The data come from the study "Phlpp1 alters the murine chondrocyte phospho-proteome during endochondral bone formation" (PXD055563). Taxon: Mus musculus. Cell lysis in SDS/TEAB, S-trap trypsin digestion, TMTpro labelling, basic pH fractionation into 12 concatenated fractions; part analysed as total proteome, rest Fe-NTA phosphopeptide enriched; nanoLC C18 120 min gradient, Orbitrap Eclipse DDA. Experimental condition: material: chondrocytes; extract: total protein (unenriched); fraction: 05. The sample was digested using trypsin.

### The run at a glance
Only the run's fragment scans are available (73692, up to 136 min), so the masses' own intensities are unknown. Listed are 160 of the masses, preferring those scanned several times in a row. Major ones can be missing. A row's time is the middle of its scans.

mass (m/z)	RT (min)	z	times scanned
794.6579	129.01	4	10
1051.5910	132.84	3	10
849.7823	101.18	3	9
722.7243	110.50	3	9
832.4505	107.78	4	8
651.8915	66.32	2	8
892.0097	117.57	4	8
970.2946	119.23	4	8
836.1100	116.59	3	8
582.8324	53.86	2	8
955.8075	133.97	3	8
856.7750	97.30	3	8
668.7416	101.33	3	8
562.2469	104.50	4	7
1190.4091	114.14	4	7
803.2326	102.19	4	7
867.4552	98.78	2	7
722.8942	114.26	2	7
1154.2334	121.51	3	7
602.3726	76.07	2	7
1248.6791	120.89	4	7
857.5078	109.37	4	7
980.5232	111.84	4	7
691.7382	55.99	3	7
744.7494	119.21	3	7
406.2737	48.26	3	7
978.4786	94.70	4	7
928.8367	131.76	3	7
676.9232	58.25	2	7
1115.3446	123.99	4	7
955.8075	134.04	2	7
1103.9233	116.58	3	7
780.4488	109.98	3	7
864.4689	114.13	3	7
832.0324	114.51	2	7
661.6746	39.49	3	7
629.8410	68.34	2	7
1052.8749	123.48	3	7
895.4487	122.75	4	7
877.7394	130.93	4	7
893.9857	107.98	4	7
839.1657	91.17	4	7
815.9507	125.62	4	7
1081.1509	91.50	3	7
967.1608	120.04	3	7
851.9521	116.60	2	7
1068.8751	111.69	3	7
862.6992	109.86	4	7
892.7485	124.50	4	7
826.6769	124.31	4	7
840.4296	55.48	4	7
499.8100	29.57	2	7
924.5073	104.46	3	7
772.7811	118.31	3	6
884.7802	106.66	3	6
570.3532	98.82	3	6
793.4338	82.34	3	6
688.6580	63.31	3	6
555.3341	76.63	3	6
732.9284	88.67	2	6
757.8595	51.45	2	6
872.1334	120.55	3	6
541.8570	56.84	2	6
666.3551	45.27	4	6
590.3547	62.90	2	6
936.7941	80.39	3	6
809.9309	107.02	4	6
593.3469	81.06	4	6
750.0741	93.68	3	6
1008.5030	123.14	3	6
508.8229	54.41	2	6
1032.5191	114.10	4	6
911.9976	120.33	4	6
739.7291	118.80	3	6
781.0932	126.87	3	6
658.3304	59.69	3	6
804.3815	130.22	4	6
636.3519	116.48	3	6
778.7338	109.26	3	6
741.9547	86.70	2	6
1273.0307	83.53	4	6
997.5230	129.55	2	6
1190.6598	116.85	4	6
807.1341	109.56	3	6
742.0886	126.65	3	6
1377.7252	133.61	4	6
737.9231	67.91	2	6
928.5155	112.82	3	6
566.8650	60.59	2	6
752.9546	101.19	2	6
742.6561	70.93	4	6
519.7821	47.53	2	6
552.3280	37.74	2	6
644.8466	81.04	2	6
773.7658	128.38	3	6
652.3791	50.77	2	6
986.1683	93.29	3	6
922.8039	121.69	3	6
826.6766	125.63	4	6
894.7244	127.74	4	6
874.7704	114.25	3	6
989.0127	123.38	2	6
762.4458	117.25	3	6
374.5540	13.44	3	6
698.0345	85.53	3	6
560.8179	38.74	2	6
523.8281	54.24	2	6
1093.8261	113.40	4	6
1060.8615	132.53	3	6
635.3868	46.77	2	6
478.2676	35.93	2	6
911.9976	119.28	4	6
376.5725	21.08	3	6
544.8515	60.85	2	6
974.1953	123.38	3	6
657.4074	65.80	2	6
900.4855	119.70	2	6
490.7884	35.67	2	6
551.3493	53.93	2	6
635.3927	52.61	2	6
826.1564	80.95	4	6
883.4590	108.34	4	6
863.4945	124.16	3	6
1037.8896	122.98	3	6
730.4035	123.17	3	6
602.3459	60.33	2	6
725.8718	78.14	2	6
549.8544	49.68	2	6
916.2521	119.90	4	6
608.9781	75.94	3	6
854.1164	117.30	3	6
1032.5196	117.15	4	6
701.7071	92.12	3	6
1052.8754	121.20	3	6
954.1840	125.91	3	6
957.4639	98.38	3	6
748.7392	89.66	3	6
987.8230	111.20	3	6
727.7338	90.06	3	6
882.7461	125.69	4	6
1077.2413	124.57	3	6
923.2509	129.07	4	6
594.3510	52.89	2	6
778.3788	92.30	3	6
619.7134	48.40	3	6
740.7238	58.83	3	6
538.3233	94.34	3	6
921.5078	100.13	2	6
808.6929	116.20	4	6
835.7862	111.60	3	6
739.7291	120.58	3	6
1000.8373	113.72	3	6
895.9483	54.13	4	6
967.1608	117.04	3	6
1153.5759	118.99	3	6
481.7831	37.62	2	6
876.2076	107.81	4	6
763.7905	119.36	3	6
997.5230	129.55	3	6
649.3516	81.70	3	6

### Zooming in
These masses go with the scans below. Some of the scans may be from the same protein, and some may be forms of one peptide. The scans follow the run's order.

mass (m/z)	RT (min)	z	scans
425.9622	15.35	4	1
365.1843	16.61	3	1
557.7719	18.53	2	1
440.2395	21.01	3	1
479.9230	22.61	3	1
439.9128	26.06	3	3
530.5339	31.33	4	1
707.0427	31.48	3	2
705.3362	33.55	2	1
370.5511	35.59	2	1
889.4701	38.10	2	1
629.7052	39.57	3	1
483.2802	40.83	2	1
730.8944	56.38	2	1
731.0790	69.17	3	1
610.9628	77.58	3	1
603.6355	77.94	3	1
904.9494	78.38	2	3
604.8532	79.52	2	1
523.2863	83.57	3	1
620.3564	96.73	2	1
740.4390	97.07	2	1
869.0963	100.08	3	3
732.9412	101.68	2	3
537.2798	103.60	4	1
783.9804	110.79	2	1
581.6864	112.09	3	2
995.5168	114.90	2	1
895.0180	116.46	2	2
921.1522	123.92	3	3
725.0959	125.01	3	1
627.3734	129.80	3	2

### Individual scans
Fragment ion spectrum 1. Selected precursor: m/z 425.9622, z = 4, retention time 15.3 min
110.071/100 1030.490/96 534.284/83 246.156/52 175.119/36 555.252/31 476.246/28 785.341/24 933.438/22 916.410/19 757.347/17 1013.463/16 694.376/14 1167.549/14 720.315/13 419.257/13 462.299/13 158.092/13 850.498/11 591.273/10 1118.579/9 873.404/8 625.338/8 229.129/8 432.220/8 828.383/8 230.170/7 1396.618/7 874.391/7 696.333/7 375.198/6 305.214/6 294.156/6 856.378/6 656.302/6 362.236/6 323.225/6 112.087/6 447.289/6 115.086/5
Assignment: [+304.2071]-GGDHPGREDTEAR - 0.99
From: Beta-1,4-N-acetylgalactosaminyltransferase 3 (B4galnt3, Q6L8S8)
Identified fragments:
H immonium	110.071
R-NH3 immonium	112.087
y1-NH3	158.092
y1	175.119
y2-NH3	229.129
y2	246.156
intact tag	305.214
b1	362.236
y3	375.198
b2	419.257
y4	476.246
b3	534.284
int. PGRED	555.252
y5	591.273
int. PGREDT	656.302
y6	720.315
y8-NH3	916.410
y8	933.438
y9-NH3	1013.463
y9	1030.490
y10	1167.549

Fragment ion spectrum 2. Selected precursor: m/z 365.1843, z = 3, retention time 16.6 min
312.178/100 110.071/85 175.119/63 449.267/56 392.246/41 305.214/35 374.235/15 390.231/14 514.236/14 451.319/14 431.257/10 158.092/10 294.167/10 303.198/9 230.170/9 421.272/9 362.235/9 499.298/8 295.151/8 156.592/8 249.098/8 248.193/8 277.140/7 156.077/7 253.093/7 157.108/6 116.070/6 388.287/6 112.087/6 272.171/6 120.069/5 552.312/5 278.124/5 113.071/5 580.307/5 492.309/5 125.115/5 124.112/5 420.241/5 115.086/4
Assignment: [+304.2071]-SGMSDHR - 0.95
From: Heterogeneous nuclear ribonucleoprotein H (Hnrnph1, O35737) (or a close relative)
Identified fragments:
H immonium	110.071
R-NH3 immonium	112.087
y2 2+	156.592
y1-H2O	157.108
y1-NH3	158.092
y1	175.119
int. DH	253.093
y2-H2O	294.167
y2-NH3	295.151
intact tag	305.214
y2	312.178
b1	392.246
a2	421.272
b2-H2O	431.257
b2	449.267
y4	514.236
a3	552.312
b3	580.307

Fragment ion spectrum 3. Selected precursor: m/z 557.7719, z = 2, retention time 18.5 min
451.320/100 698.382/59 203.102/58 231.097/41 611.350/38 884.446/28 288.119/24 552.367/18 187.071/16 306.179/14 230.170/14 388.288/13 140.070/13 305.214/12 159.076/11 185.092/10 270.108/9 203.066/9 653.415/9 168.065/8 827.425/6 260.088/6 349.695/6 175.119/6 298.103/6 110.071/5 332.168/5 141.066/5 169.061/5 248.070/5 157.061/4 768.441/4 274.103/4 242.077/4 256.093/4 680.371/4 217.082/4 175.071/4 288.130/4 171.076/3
Assignment: TEGESC[+57.0215]K[+304.2071] - 0.99
From: Serotransferrin (TF, Q29443, Bos taurus), a common contaminant
Identified fragments:
int. EG-CO	159.076
int. EG-H2O	169.061
int. EG	187.071
a2	203.102
int. ES	217.082
b2	231.097
int. SC[+57.0215]	248.070
int. GES-H2O	256.093
b3-H2O	270.108
int. GES	274.103
b3	288.119
intact tag	305.214
y1	451.320
y2	611.350
y3-H2O	680.371
y3	698.382
y4	827.425
y5	884.446

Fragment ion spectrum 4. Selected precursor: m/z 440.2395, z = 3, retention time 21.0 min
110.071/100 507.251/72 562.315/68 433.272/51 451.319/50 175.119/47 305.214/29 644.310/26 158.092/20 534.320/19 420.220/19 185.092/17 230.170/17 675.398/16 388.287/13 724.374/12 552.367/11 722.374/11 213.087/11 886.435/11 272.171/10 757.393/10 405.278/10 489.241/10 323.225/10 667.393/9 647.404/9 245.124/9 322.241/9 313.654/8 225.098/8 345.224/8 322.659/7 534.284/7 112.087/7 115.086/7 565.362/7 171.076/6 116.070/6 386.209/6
Assignment: [+304.2071]-QELHSGTSR - 0.99
From: Processing of 1, ribonuclease P/MRP family, (S. cerevisiae) (Pop1, Q8K205)
Identified fragments:
H immonium	110.071
R-NH3 immonium	112.087
y1-NH3	158.092
y1	175.119
int. HS	225.098
y2-NH3	245.124
intact tag	305.214
y6-H2O 2+	313.654
y6 2+	322.659
a1	405.278
y4	420.220
b1	433.272
y5-H2O	489.241
y5	507.251
a2	534.320
b2	562.315
y6	644.310
a3	647.404
b3	675.398
y7	757.393
y8	886.435

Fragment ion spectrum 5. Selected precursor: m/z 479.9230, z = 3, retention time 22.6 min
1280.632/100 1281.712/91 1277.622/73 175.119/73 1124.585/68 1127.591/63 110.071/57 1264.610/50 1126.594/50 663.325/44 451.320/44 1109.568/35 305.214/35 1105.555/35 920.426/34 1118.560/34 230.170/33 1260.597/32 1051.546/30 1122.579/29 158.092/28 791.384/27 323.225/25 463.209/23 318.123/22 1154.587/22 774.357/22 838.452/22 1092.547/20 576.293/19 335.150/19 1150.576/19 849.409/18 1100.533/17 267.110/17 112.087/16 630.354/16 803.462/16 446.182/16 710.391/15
Assignment: [+304.2071]-GREQSLQC[+57.0215]R - 0.99
From: Urokinase plasminogen activator surface receptor (Plaur, P35456)
Identified fragments:
R-NH3 immonium	112.087
y1-NH3	158.092
y1	175.119
intact tag	305.214
y2-NH3	318.123
y2	335.150
y3-NH3	446.182
y3	463.209
y4	576.293
b3-NH3	630.354
y5	663.325
y6-NH3	774.357
y6	791.384
y7	920.426

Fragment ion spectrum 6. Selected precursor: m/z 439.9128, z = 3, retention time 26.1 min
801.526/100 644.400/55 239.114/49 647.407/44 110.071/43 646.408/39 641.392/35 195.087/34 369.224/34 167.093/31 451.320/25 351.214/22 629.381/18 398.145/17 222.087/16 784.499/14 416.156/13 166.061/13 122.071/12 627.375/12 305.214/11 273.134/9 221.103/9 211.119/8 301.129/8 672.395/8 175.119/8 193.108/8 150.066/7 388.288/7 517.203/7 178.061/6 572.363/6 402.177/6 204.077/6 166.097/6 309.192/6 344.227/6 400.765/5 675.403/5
Assignment: THYDPPRK[+304.2071] - 0.95
From: Heterogeneous nuclear ribonucleoprotein H (Hnrnph1, O35737) (or a close relative)
Identified fragments:
H immonium	110.071
a2	211.119
b2-H2O	221.103
b2	239.114
intact tag	305.214
y3-NH3 2+	344.227
int. PPR	351.214
b3	402.177
int. HYD	416.156
y1	451.320
b4	517.203
y4-NH3	784.499
y4	801.526

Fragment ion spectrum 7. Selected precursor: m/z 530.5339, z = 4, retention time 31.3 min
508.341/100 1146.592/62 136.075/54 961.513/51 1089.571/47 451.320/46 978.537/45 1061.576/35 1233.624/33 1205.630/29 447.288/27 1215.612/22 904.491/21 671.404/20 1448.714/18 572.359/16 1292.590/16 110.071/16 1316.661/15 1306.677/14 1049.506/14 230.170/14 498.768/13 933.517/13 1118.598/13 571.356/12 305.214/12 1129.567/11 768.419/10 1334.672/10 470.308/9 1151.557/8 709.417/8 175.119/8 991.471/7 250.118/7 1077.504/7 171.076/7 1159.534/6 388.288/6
Assignment: [+304.2071]-GNR[+14.0157]GSGGGQGSTNYGK[+304.2071] - 0.80
From: Heterogeneous nuclear ribonucleoprotein A/B (Hnrnpab, Q99020), if the peptide is right
Identified fragments:
Y immonium	136.075
intact tag	305.214
y1	451.320
y2	508.341
y3	671.404
y4-NH3	768.419
b7	904.491
a8	933.517
b8	961.513
a9	1061.576
b9	1089.571
a10	1118.598
b10-NH3	1129.567
b10	1146.592
a11	1205.630
b11	1233.624
a12	1306.677
b12-H2O	1316.661
b12	1334.672
b13	1448.714

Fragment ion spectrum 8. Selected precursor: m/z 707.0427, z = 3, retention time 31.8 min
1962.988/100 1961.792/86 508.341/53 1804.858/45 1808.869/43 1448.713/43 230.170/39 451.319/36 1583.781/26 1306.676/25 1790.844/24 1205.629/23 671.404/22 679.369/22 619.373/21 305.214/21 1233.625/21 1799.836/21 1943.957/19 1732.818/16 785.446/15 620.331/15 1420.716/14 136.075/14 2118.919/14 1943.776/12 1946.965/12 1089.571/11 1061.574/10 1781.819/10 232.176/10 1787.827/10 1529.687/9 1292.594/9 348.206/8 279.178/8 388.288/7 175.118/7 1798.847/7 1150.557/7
Assignment: [+304.2071]-GNR[+14.0157]GSGGGQGSTNYGK[+304.2071] - 0.35
From: Heterogeneous nuclear ribonucleoprotein A/B (Hnrnpab, Q99020), if the peptide is right
Identified fragments:
Y immonium	136.075
intact tag	305.214
y1	451.319
y2	508.341
y3	671.404
y4	785.446
a9	1061.574
b9	1089.571
a11	1205.629
b11	1233.625
a13	1420.716
b13	1448.713

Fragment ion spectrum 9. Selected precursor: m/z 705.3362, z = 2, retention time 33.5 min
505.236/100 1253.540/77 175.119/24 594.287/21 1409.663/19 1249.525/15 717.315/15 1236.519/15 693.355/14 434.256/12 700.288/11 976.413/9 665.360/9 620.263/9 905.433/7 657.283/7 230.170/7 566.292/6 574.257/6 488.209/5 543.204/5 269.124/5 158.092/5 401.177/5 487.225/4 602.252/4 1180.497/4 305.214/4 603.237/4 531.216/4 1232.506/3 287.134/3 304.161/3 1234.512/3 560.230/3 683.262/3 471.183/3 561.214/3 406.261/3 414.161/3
Assignment: [+304.2071]-EC[+57.0215]VPN[+0.9840]SNER - 0.99
From: Serotransferrin (TF, Q29443, Bos taurus), a common contaminant
Identified fragments:
y1-NH3	158.092
y1	175.119
y2-NH3	287.134
y2	304.161
intact tag	305.214
y3-NH3	401.177
a1	406.261
int. PN[+0.9840]SN	414.161
b1	434.256
y4-H2O	487.225
y4-NH3	488.209
y4	505.236
int. PN[+0.9840]SNE	543.204
a2	566.292
b2	594.287
y5-H2O	602.252
y5-NH3	603.237
y5	620.263
a3	665.360
b3	693.355
y6-NH3	700.288
y6	717.315
b5	905.433
y8	976.413
precursor	1409.663

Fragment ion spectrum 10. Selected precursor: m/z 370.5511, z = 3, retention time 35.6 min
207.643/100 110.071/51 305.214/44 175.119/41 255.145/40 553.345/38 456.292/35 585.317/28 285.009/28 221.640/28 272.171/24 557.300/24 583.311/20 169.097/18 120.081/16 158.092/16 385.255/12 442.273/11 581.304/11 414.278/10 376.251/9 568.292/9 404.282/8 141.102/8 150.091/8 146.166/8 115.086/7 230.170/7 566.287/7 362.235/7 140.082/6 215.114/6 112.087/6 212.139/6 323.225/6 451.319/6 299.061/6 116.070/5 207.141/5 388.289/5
Assignment: [+304.2071]-HDPALPR - 0.99
From: Nucleoporin NUP188 (Nup188, Q6ZQH8)
Identified fragments:
H immonium	110.071
R-NH3 immonium	112.087
int. PA-CO	141.102
y1-NH3	158.092
int. PA	169.097
y1	175.119
b1 2+	221.640
y2-NH3	255.145
y2	272.171
intact tag	305.214
y3	385.255
a1	414.278
b1	442.273
y4	456.292
y5	553.345
b2	557.300

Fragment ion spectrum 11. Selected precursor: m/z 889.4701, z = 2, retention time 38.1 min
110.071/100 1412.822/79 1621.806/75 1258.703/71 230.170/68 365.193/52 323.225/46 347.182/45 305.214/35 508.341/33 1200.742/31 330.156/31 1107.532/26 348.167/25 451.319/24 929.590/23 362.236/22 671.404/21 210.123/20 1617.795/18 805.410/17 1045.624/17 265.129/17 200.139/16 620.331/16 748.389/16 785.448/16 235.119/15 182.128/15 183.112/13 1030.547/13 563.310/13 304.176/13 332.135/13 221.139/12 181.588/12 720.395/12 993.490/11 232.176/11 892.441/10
Assignment: [+304.2071]-GSGGGQGSTNYGK[+304.2071] - 0.99
From: Heterogeneous nuclear ribonucleoprotein A/B (Hnrnpab, Q99020)
Identified fragments:
intact tag	305.214
b1	362.236
y1	451.319
y2	508.341
b4	563.310
b5	620.331
y3	671.404
a6	720.395
b6	748.389
y4	785.448
b7	805.410
b8	892.441
b9	993.490
y7	1030.547
b10	1107.532

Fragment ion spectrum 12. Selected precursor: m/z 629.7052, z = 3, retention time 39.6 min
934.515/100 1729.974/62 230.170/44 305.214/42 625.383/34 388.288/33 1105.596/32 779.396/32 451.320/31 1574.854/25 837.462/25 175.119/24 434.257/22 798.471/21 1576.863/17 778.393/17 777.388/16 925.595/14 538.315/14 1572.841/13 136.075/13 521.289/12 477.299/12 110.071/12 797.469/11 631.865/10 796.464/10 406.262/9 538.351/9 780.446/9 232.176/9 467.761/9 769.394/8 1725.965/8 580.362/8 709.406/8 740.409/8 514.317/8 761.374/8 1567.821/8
Assignment: [+304.2071]-ESK[+304.2071]PPDSSK[+304.2071] - 0.99
From: Serotransferrin (TF, Q29443, Bos taurus), a common contaminant
Identified fragments:
intact tag	305.214
a1	406.262
b1	434.257
y1	451.320
y6 2+	467.761
b3 2+	477.299
b2	521.289
y2	538.351
y3	625.383
b6 2+	631.865
y4	740.409
y5	837.462
a3	925.595
y6	934.515

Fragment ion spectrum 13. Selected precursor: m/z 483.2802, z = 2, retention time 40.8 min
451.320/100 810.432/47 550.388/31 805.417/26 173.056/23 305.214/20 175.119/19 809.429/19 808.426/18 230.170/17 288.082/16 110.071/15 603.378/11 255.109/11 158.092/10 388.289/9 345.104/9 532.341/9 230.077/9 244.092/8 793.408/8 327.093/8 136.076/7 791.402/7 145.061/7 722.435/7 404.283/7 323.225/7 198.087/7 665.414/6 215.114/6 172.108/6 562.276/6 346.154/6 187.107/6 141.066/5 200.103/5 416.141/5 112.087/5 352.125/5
Assignment: [+304.2071]-VAGAMGR - 0.90
From: SUN domain-containing protein 1 (Sun1, Q9D666)
Identified fragments:
R-NH3 immonium	112.087
y1-NH3	158.092
y1	175.119
y2-NH3	215.114
intact tag	305.214
y3-NH3	346.154
b1	404.283
b3	532.341
y6	562.276
b4	603.378

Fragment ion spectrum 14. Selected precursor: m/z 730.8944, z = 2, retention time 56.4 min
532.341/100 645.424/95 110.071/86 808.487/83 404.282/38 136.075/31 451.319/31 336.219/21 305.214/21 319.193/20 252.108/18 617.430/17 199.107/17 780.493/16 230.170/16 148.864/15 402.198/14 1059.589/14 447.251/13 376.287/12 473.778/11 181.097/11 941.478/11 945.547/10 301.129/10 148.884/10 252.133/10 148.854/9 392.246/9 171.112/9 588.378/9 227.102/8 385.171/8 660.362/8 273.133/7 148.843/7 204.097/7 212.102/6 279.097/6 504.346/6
Assignment: [+304.2071]-VQIYHNPTAN - 0.99
From: Vasodilator-stimulated phosphoprotein (Vasp, P70460)
Identified fragments:
H immonium	110.071
Y immonium	136.075
int. PT-CO	171.112
int. PT-H2O	181.097
int. PT	199.107
y2	204.097
int. NP	212.102
int. HN	252.108
int. YH-CO	273.133
int. YH	301.129
intact tag	305.214
a1	376.287
y4-NH3	385.171
y4	402.198
b1	404.282
a2	504.346
b2	532.341
a3	617.430
b3	645.424
a4	780.493
b4	808.487
b5	945.547
b6	1059.589

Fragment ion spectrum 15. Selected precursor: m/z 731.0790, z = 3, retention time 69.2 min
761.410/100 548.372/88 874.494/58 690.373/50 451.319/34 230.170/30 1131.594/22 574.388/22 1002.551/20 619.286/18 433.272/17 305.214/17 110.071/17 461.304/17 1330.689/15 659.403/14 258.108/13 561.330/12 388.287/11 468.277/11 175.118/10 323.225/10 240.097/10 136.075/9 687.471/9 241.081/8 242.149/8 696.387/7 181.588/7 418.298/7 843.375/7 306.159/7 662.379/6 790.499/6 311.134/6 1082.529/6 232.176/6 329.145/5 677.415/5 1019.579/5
Assignment: [+304.2071]-QQEALQEQAALEPK[+304.2071] - 0.99
From: CDK5 regulatory subunit-associated protein 3 (Cdk5rap3, Q99LM2)
Identified fragments:
int. QE-H2O	240.097
int. LQ	242.149
int. QE	258.108
intact tag	305.214
int. QEA-H2O	311.134
int. QEA	329.145
b1	433.272
y1	451.319
y2	548.372
b2	561.330
y3-H2O	659.403
a3	662.379
y3	677.415
b3	690.373
b4	761.410
y4	790.499
b5	874.494
b6	1002.551
b7	1131.594
b9	1330.689

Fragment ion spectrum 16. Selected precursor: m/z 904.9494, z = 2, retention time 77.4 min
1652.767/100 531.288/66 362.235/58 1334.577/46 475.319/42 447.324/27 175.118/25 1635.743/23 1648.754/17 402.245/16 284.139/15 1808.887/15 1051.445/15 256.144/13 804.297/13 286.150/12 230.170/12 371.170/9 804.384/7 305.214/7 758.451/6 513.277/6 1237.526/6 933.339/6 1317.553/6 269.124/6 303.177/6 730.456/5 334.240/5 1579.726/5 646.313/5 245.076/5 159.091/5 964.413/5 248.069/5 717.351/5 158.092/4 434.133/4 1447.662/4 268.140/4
Assignment: [+304.2071]-GLPWSC[+57.0215]SADEVQR - 0.99
From: Heterogeneous nuclear ribonucleoprotein H (Hnrnph1, O35737)
Identified fragments:
y1-NH3	158.092
W immonium	159.091
y1	175.118
int. DE	245.076
int. SC[+57.0215]	248.069
int. PW-CO	256.144
int. PW	284.139
y2-NH3	286.150
y2	303.177
intact tag	305.214
a1	334.240
b1	362.235
int. PWS	371.170
y3	402.245
int. C[+57.0215]SAD	434.133
a2	447.324
b2	475.319
y4-H2O	513.277
y4	531.288
y5	646.313
y6	717.351
a4	730.456
b4	758.451
y7	804.384
y8	964.413
y9	1051.445
y10	1237.526
y11-NH3	1317.553
y11	1334.577
y12	1447.662
precursor	1808.887

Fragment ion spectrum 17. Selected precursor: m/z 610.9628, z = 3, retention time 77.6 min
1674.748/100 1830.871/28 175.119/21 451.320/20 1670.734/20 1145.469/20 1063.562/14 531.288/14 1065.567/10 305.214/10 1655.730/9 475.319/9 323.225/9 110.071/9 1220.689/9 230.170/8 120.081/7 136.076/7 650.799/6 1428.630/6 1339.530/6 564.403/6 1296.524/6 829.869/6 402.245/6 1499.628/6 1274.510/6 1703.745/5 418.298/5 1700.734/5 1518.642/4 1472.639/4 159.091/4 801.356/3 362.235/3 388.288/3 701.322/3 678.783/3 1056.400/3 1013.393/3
Assignment: [+304.2071]-GLPWSC[+57.0215]SADEVQR with a sodium ion in place of a proton (+21.982 Da); the site is not settled - 0.40
From: Heterogeneous nuclear ribonucleoprotein H (Hnrnph1, O35737), if the peptide is right
Identified fragments:
W immonium	159.091
y1	175.119
intact tag	305.214
b1	362.235
y3	402.245
b2	475.319
y4	531.288
y11 2+	678.783
y9-NH3	1056.400
y11-NH3	1339.530
precursor	1830.871

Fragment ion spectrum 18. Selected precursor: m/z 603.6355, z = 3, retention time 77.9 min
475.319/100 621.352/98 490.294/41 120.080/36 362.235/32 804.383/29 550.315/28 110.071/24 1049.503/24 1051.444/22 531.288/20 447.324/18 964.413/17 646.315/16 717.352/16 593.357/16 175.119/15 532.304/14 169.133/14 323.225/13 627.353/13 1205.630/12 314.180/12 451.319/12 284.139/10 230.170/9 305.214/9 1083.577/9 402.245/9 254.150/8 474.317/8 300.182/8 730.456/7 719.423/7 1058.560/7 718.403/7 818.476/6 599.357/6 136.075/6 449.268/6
Same neutral mass as scan 16, at another charge. Shared peaks include that scan's y1, y3, y4, y5, y6, y7, y8 and y9.
Assignment: [+304.2071]-GLPWSC[+57.0215]SADEVQR - 0.99
From: Heterogeneous nuclear ribonucleoprotein H (Hnrnph1, O35737)
Identified fragments:
y1	175.119
intact tag	305.214
b1	362.235
y3	402.245
a2	447.324
b2	475.319
y4	531.288
y5	646.315
y6	717.352
y7	804.383
y8	964.413
y9	1051.444

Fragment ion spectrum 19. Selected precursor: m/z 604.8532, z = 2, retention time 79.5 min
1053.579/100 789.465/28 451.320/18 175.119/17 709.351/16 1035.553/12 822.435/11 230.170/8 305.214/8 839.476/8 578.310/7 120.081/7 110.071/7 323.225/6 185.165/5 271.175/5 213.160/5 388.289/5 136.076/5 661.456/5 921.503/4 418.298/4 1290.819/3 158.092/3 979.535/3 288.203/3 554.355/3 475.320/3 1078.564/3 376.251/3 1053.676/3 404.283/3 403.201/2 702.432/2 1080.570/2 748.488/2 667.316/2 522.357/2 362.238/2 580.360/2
Assignment: [+304.2071]-DSAMLVLR - 0.99
From: Nucleoporin NUP188 (Nup188, Q6ZQH8)
Identified fragments:
y1-NH3	158.092
y1	175.119
y2-NH3	271.175
y2	288.203
intact tag	305.214
int. SAML	403.201
b3	578.310
y6	702.432
b4	709.351
y7	789.465
b5	822.435
b6	921.503

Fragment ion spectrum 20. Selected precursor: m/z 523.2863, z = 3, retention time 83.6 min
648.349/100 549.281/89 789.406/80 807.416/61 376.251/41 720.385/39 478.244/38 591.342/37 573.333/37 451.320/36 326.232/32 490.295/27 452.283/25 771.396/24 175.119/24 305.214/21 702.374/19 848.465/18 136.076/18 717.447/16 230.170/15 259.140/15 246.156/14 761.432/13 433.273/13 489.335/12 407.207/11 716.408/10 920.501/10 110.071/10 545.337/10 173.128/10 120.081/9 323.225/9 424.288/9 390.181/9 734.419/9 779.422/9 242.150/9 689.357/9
Assignment: [+304.2071]-AGGTESIVAAMTR - 0.99
From: Armadillo repeat-containing protein 6 (Armc6, Q8BNU0)
Identified fragments:
y1	175.119
int. VAA	242.150
y2-NH3	259.140
intact tag	305.214
b1	376.251
y3-NH3	390.181
y3	407.207
b2	433.273
y4	478.244
b3	490.295
y5	549.281
b4-H2O	573.333
b4	591.342
y6	648.349
b5-H2O	702.374
b5	720.385
y7	761.432
a6	779.422
b6-H2O	789.406
b6	807.416
y8	848.465
b7	920.501

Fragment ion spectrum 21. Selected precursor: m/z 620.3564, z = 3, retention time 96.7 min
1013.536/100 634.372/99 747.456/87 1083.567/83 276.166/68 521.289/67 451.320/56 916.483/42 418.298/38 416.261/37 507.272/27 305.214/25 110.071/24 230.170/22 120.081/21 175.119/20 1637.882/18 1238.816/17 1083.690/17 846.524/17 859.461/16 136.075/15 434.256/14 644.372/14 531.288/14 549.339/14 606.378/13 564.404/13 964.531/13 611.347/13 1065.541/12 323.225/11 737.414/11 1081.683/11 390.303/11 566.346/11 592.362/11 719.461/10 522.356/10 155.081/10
Assignment: [+304.2071]-SELLVPGSQLDLGAR - 0.99
From: Processing of 1, ribonuclease P/MRP family, (S. cerevisiae) (Pop1, Q8K205)
Identified fragments:
int. PG	155.081
y1	175.119
intact tag	305.214
y4	416.261
y10 2+	507.272
b2	521.289
y5	531.288
a3	606.378
b3	634.372
y6	644.372
a4	719.461
b4	747.456
b5	846.524
y8	859.461
y9	916.483
y10	1013.536

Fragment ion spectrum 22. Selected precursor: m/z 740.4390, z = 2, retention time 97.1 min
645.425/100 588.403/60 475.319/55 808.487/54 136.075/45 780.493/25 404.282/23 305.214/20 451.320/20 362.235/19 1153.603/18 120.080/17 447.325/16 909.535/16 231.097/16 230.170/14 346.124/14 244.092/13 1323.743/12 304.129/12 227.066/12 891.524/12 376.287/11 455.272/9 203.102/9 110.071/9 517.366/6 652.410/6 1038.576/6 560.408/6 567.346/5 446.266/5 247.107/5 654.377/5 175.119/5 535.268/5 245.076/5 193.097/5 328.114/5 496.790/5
Assignment: [+304.2071]-VYSFLDK[+304.2071] - 0.95
From: Nucleoporin NUP188 (Nup188, Q6ZQH8)
Identified fragments:
F immonium	120.080
Y immonium	136.075
intact tag	305.214
a1	376.287
b1	404.282
y1	451.320
b2	567.346
b3	654.377
y4-H2O	808.487

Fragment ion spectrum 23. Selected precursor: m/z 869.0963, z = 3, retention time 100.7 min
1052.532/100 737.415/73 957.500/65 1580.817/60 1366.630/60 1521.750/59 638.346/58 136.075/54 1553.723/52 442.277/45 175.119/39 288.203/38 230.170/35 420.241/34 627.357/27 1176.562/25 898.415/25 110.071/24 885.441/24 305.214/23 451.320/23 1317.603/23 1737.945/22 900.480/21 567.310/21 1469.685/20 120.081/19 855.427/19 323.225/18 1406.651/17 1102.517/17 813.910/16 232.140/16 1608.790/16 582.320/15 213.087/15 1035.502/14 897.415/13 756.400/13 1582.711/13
Assignment: [+304.2071]-DFAVYGLETEYQEEGQPLGR - 0.99
From: SUN domain-containing protein 1 (Sun1, Q9D666)
Identified fragments:
F immonium	120.081
Y immonium	136.075
y1	175.119
y2	232.140
intact tag	305.214
b1	420.241
y4	442.277
b2	567.310
y6	627.357
b3	638.346
b4	737.415
y7	756.400
y8	885.441
b5	900.480
b6	957.500
y10	1176.562
y12	1406.651

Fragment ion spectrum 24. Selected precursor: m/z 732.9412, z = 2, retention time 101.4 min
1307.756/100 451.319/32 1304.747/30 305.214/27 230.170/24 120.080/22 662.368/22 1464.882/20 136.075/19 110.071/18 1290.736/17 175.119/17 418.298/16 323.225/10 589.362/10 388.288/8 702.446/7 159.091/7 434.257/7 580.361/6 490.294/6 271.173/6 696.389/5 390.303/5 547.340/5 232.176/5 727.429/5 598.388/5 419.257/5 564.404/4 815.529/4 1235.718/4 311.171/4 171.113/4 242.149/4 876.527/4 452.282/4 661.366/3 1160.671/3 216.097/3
Assignment: [+304.2071]-NAVIIQSFIR - 0.90
From: Ubiquitin-protein ligase E3C (Ube3c, Q80U95)
Identified fragments:
F immonium	120.080
y1	175.119
y2-NH3	271.173
intact tag	305.214
b1	419.257
b2	490.294
b3	589.362
b4	702.446
b5	815.529
y7	876.527
b8-NH3	1160.671
precursor	1464.882

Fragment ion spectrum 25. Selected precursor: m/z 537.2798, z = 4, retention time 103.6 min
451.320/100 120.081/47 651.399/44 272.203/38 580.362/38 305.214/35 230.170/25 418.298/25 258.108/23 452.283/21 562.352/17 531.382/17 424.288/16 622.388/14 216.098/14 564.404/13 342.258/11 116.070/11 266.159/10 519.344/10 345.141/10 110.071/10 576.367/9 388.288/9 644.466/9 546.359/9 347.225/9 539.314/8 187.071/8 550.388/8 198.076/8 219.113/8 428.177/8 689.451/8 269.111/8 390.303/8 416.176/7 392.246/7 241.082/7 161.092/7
Assignment: STGEAFVQFASQEIAEK[+304.2071] - 0.60
From: Heterogeneous nuclear ribonucleoprotein H (Hnrnph1, O35737) (or a close relative), if the peptide is right
Identified fragments:
F immonium	120.081
a2	161.092
int. GEA	258.108
intact tag	305.214
int. SQE	345.141
int. ASQE	416.176
b5-H2O	428.177
y1	451.320
y2-H2O	562.352
y2	580.362
y3	651.399

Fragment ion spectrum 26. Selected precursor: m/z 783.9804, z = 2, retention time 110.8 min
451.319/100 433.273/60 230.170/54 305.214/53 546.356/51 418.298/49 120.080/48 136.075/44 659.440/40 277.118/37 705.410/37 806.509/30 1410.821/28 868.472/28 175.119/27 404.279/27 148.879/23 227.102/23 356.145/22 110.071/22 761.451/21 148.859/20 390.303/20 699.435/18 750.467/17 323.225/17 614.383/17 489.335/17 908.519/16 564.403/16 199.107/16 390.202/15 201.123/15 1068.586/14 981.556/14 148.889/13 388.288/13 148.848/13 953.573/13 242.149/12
Assignment: [+304.2071]-QLLFFYK[+304.2071] - 0.99
From: Ubiquitin-protein ligase E3C (Ube3c, Q80U95)
Identified fragments:
F immonium	120.080
Y immonium	136.075
intact tag	305.214
b1	433.273
y1	451.319
b2	546.356
y2	614.383
b3	659.440
y3	761.451
b4	806.509
y4	908.519
b5	953.573
Further peaks fit a co-eluting peptide: [+304.2071]-LASEYLSPEEMVTFK[+304.2071], charge 3, m/z 784.76; its peaks: b2 489.335, y3 699.435, b4 705.410, b5 868.472, b6 981.556, b7 1068.586

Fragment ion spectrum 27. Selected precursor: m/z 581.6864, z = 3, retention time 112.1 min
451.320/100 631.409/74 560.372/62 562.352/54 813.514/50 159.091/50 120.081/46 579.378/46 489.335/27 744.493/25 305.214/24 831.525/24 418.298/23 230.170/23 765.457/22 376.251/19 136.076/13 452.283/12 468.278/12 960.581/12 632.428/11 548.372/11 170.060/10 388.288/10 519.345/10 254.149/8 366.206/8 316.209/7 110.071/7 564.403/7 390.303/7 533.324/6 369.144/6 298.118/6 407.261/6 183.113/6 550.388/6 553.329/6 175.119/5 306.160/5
Assignment: [+304.2071]-AIAALSFWQK[+304.2071] - 0.99
From: TraB domain-containing protein (Trabd, Q99JY4)
Identified fragments:
F immonium	120.081
W immonium	159.091
intact tag	305.214
b1	376.251
y1	451.320
b2	489.335
b3	560.372
y2-NH3	562.352
y2	579.378
b4	631.409
b5	744.493
y3	765.457
b6-H2O	813.514
b6	831.525
b7-H2O	960.581

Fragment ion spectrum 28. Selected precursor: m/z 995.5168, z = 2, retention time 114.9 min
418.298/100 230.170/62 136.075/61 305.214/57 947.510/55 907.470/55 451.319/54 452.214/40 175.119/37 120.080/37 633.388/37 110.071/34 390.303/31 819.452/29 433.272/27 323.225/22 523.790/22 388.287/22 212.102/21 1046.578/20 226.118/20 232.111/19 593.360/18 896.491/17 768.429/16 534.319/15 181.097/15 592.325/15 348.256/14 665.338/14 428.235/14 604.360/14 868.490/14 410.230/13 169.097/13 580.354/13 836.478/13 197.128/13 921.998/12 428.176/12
Assignment: not identified

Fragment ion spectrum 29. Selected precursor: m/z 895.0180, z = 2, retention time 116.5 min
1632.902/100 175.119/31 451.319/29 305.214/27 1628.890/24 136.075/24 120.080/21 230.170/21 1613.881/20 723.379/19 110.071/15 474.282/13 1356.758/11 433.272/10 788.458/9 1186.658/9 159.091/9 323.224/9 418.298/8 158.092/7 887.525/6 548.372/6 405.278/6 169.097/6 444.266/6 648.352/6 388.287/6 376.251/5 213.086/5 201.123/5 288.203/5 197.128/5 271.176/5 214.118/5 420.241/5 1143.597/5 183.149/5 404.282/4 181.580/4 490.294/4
Assignment: [+304.2071]-QGLANVVSLEWLR - 0.99
From: Ubiquitin-protein ligase E3C (Ube3c, Q80U95)
Identified fragments:
y1-NH3	158.092
W immonium	159.091
y1	175.119
y2-NH3	271.176
y2	288.203
intact tag	305.214
a1	405.278
b1	433.272
y3	474.282
b2	490.294
b5	788.458
b6	887.525
y10	1186.658
y12	1356.758

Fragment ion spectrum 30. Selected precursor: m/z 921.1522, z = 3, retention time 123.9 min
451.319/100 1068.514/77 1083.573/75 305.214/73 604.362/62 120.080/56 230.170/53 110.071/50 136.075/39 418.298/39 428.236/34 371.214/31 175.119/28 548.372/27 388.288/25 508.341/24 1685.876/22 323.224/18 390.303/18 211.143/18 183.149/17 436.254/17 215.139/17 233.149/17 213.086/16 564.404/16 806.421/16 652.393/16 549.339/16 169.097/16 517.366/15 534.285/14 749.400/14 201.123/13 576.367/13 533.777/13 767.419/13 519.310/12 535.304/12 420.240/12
Assignment: none found

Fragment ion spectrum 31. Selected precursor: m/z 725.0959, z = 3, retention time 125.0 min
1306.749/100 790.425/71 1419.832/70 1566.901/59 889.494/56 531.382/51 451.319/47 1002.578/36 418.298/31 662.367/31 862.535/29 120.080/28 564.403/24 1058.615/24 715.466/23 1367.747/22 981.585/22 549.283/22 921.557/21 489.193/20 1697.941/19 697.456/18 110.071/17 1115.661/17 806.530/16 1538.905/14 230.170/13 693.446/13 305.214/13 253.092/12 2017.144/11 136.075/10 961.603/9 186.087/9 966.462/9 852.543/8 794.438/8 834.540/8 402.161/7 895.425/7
Assignment: [+304.2071]-DELQVLLHDLELK[+304.2071] - 0.99
From: SUN domain-containing protein 1 (Sun1, Q9D666)
Identified fragments:
H immonium	110.071
int. HD	253.092
intact tag	305.214
y1	451.319
b2	549.283
y2	564.403
b3	662.367
y3	693.446
b4	790.425
y4	806.530
b5	889.494
y5	921.557
b6	1002.578
y6	1058.615
b7	1115.661
b9	1367.747

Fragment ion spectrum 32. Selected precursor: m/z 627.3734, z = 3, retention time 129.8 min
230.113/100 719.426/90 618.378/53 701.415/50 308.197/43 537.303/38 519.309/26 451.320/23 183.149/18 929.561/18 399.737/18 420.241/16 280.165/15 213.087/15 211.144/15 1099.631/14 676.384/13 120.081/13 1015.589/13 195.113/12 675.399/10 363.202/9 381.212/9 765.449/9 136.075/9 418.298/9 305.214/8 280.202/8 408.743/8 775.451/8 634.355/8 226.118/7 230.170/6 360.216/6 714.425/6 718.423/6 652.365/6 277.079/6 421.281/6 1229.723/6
Assignment: [+304.2071]-M[+15.9949]LSLVSTLQQLIGR picked at isotope +1 - 0.65
From: CDK5 regulatory subunit-associated protein 3 (Cdk5rap3, Q99LM2), if the peptide is right
Identified fragments:
intact tag	305.214
b3-H2O	634.355
b3	652.365
y6	714.425
b4	765.449
y9	1015.589

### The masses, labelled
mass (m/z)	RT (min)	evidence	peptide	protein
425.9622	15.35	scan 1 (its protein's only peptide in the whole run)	[+304.2071]-GGDHPGREDTEAR	B4galnt3 (rests on one peptide)
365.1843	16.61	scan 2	[+304.2071]-SGMSDHR	Hnrnph1 (or a close relative)
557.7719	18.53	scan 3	TEGESC[+57.0215]K[+304.2071]	TF of Bos taurus, a contaminant
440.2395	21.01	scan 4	[+304.2071]-QELHSGTSR	Pop1
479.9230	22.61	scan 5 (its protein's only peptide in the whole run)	[+304.2071]-GREQSLQC[+57.0215]R	Plaur (rests on one peptide)
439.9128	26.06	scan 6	THYDPPRK[+304.2071]	Hnrnph1 (or a close relative)
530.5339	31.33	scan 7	[+304.2071]-GNR[+14.0157]GSGGGQGSTNYGK[+304.2071] (uncertain)	Hnrnpab, if the peptide is right
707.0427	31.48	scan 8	[+304.2071]-GNR[+14.0157]GSGGGQGSTNYGK[+304.2071] (only a guess)	Hnrnpab, if the peptide is right
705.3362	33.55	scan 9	[+304.2071]-EC[+57.0215]VPN[+0.9840]SNER	TF of Bos taurus, a contaminant
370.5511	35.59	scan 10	[+304.2071]-HDPALPR	Nup188
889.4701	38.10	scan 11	[+304.2071]-GSGGGQGSTNYGK[+304.2071]	Hnrnpab
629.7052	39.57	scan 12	[+304.2071]-ESK[+304.2071]PPDSSK[+304.2071]	TF of Bos taurus, a contaminant
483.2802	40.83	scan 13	[+304.2071]-VAGAMGR	Sun1
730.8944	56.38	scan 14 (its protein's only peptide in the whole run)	[+304.2071]-VQIYHNPTAN	Vasp (rests on one peptide)
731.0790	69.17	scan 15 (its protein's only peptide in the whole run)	[+304.2071]-QQEALQEQAALEPK[+304.2071]	Cdk5rap3 (rests on one peptide)
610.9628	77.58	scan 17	[+304.2071]-GLPWSC[+57.0215]SADEVQR and a sodium ion in place of a proton (+21.982 Da), position not fixed by the fragments (only a guess)	Hnrnph1, if the peptide is right
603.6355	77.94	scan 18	[+304.2071]-GLPWSC[+57.0215]SADEVQR	Hnrnph1
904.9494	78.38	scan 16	[+304.2071]-GLPWSC[+57.0215]SADEVQR	Hnrnph1
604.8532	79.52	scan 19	[+304.2071]-DSAMLVLR	Nup188
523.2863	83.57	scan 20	[+304.2071]-AGGTESIVAAMTR	Armc6
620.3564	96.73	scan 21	[+304.2071]-SELLVPGSQLDLGAR	Pop1
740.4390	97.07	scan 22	[+304.2071]-VYSFLDK[+304.2071]	Nup188
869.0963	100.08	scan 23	[+304.2071]-DFAVYGLETEYQEEGQPLGR	Sun1
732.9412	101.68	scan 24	[+304.2071]-NAVIIQSFIR	Ube3c
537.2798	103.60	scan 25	STGEAFVQFASQEIAEK[+304.2071] (uncertain)	Hnrnph1 (or a close relative), if the peptide is right
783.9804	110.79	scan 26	[+304.2071]-QLLFFYK[+304.2071]	Ube3c
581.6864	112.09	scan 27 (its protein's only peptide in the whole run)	[+304.2071]-AIAALSFWQK[+304.2071]	Trabd (rests on one peptide)
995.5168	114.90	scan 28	unassigned	-
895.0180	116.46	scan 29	[+304.2071]-QGLANVVSLEWLR	Ube3c
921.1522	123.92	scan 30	unassigned	-
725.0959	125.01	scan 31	[+304.2071]-DELQVLLHDLELK[+304.2071]	Sun1
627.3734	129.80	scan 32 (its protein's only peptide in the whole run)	[+304.2071]-M[+15.9949]LSLVSTLQQLIGR picked at isotope +1 (uncertain)	Cdk5rap3, if the peptide is right (rests on one peptide)

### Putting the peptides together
- Scans 2, 6, 16 and 18: 3 peptides of Heterogeneous nuclear ribonucleoprotein H (Hnrnph1, O35737). These scans cover residues 17-29, 193-200 and 269-275 of its 449 residues. 2 of the peptides could also come from a close relative. Scans 17 and 25 may belong here too.
- Scans 3, 9 and 12: 3 peptides of Serotransferrin (TF, Q29443, Bos taurus), a common contaminant. These scans cover residues 351-359, 436-442 and 531-539 of its 704 residues.
- Scans 4 and 21: 2 peptides of Processing of 1, ribonuclease P/MRP family, (S. cerevisiae) (Pop1, Q8K205). These scans cover residues 47-55 and 607-621 of its 1045 residues.
- Scans 10, 19 and 22: 3 peptides of Nucleoporin NUP188 (Nup188, Q6ZQH8). These scans cover residues 464-470, 863-869 and 997-1004 of its 1759 residues.
- Scans 13, 23 and 31: 3 peptides of SUN domain-containing protein 1 (Sun1, Q9D666). These scans cover residues 332-338, 674-686 and 841-860 of its 913 residues.
- Scans 24, 26 and 29: 3 peptides of Ubiquitin-protein ligase E3C (Ube3c, Q80U95). These scans cover residues 48-57, 100-106 and 941-953 of its 1083 residues.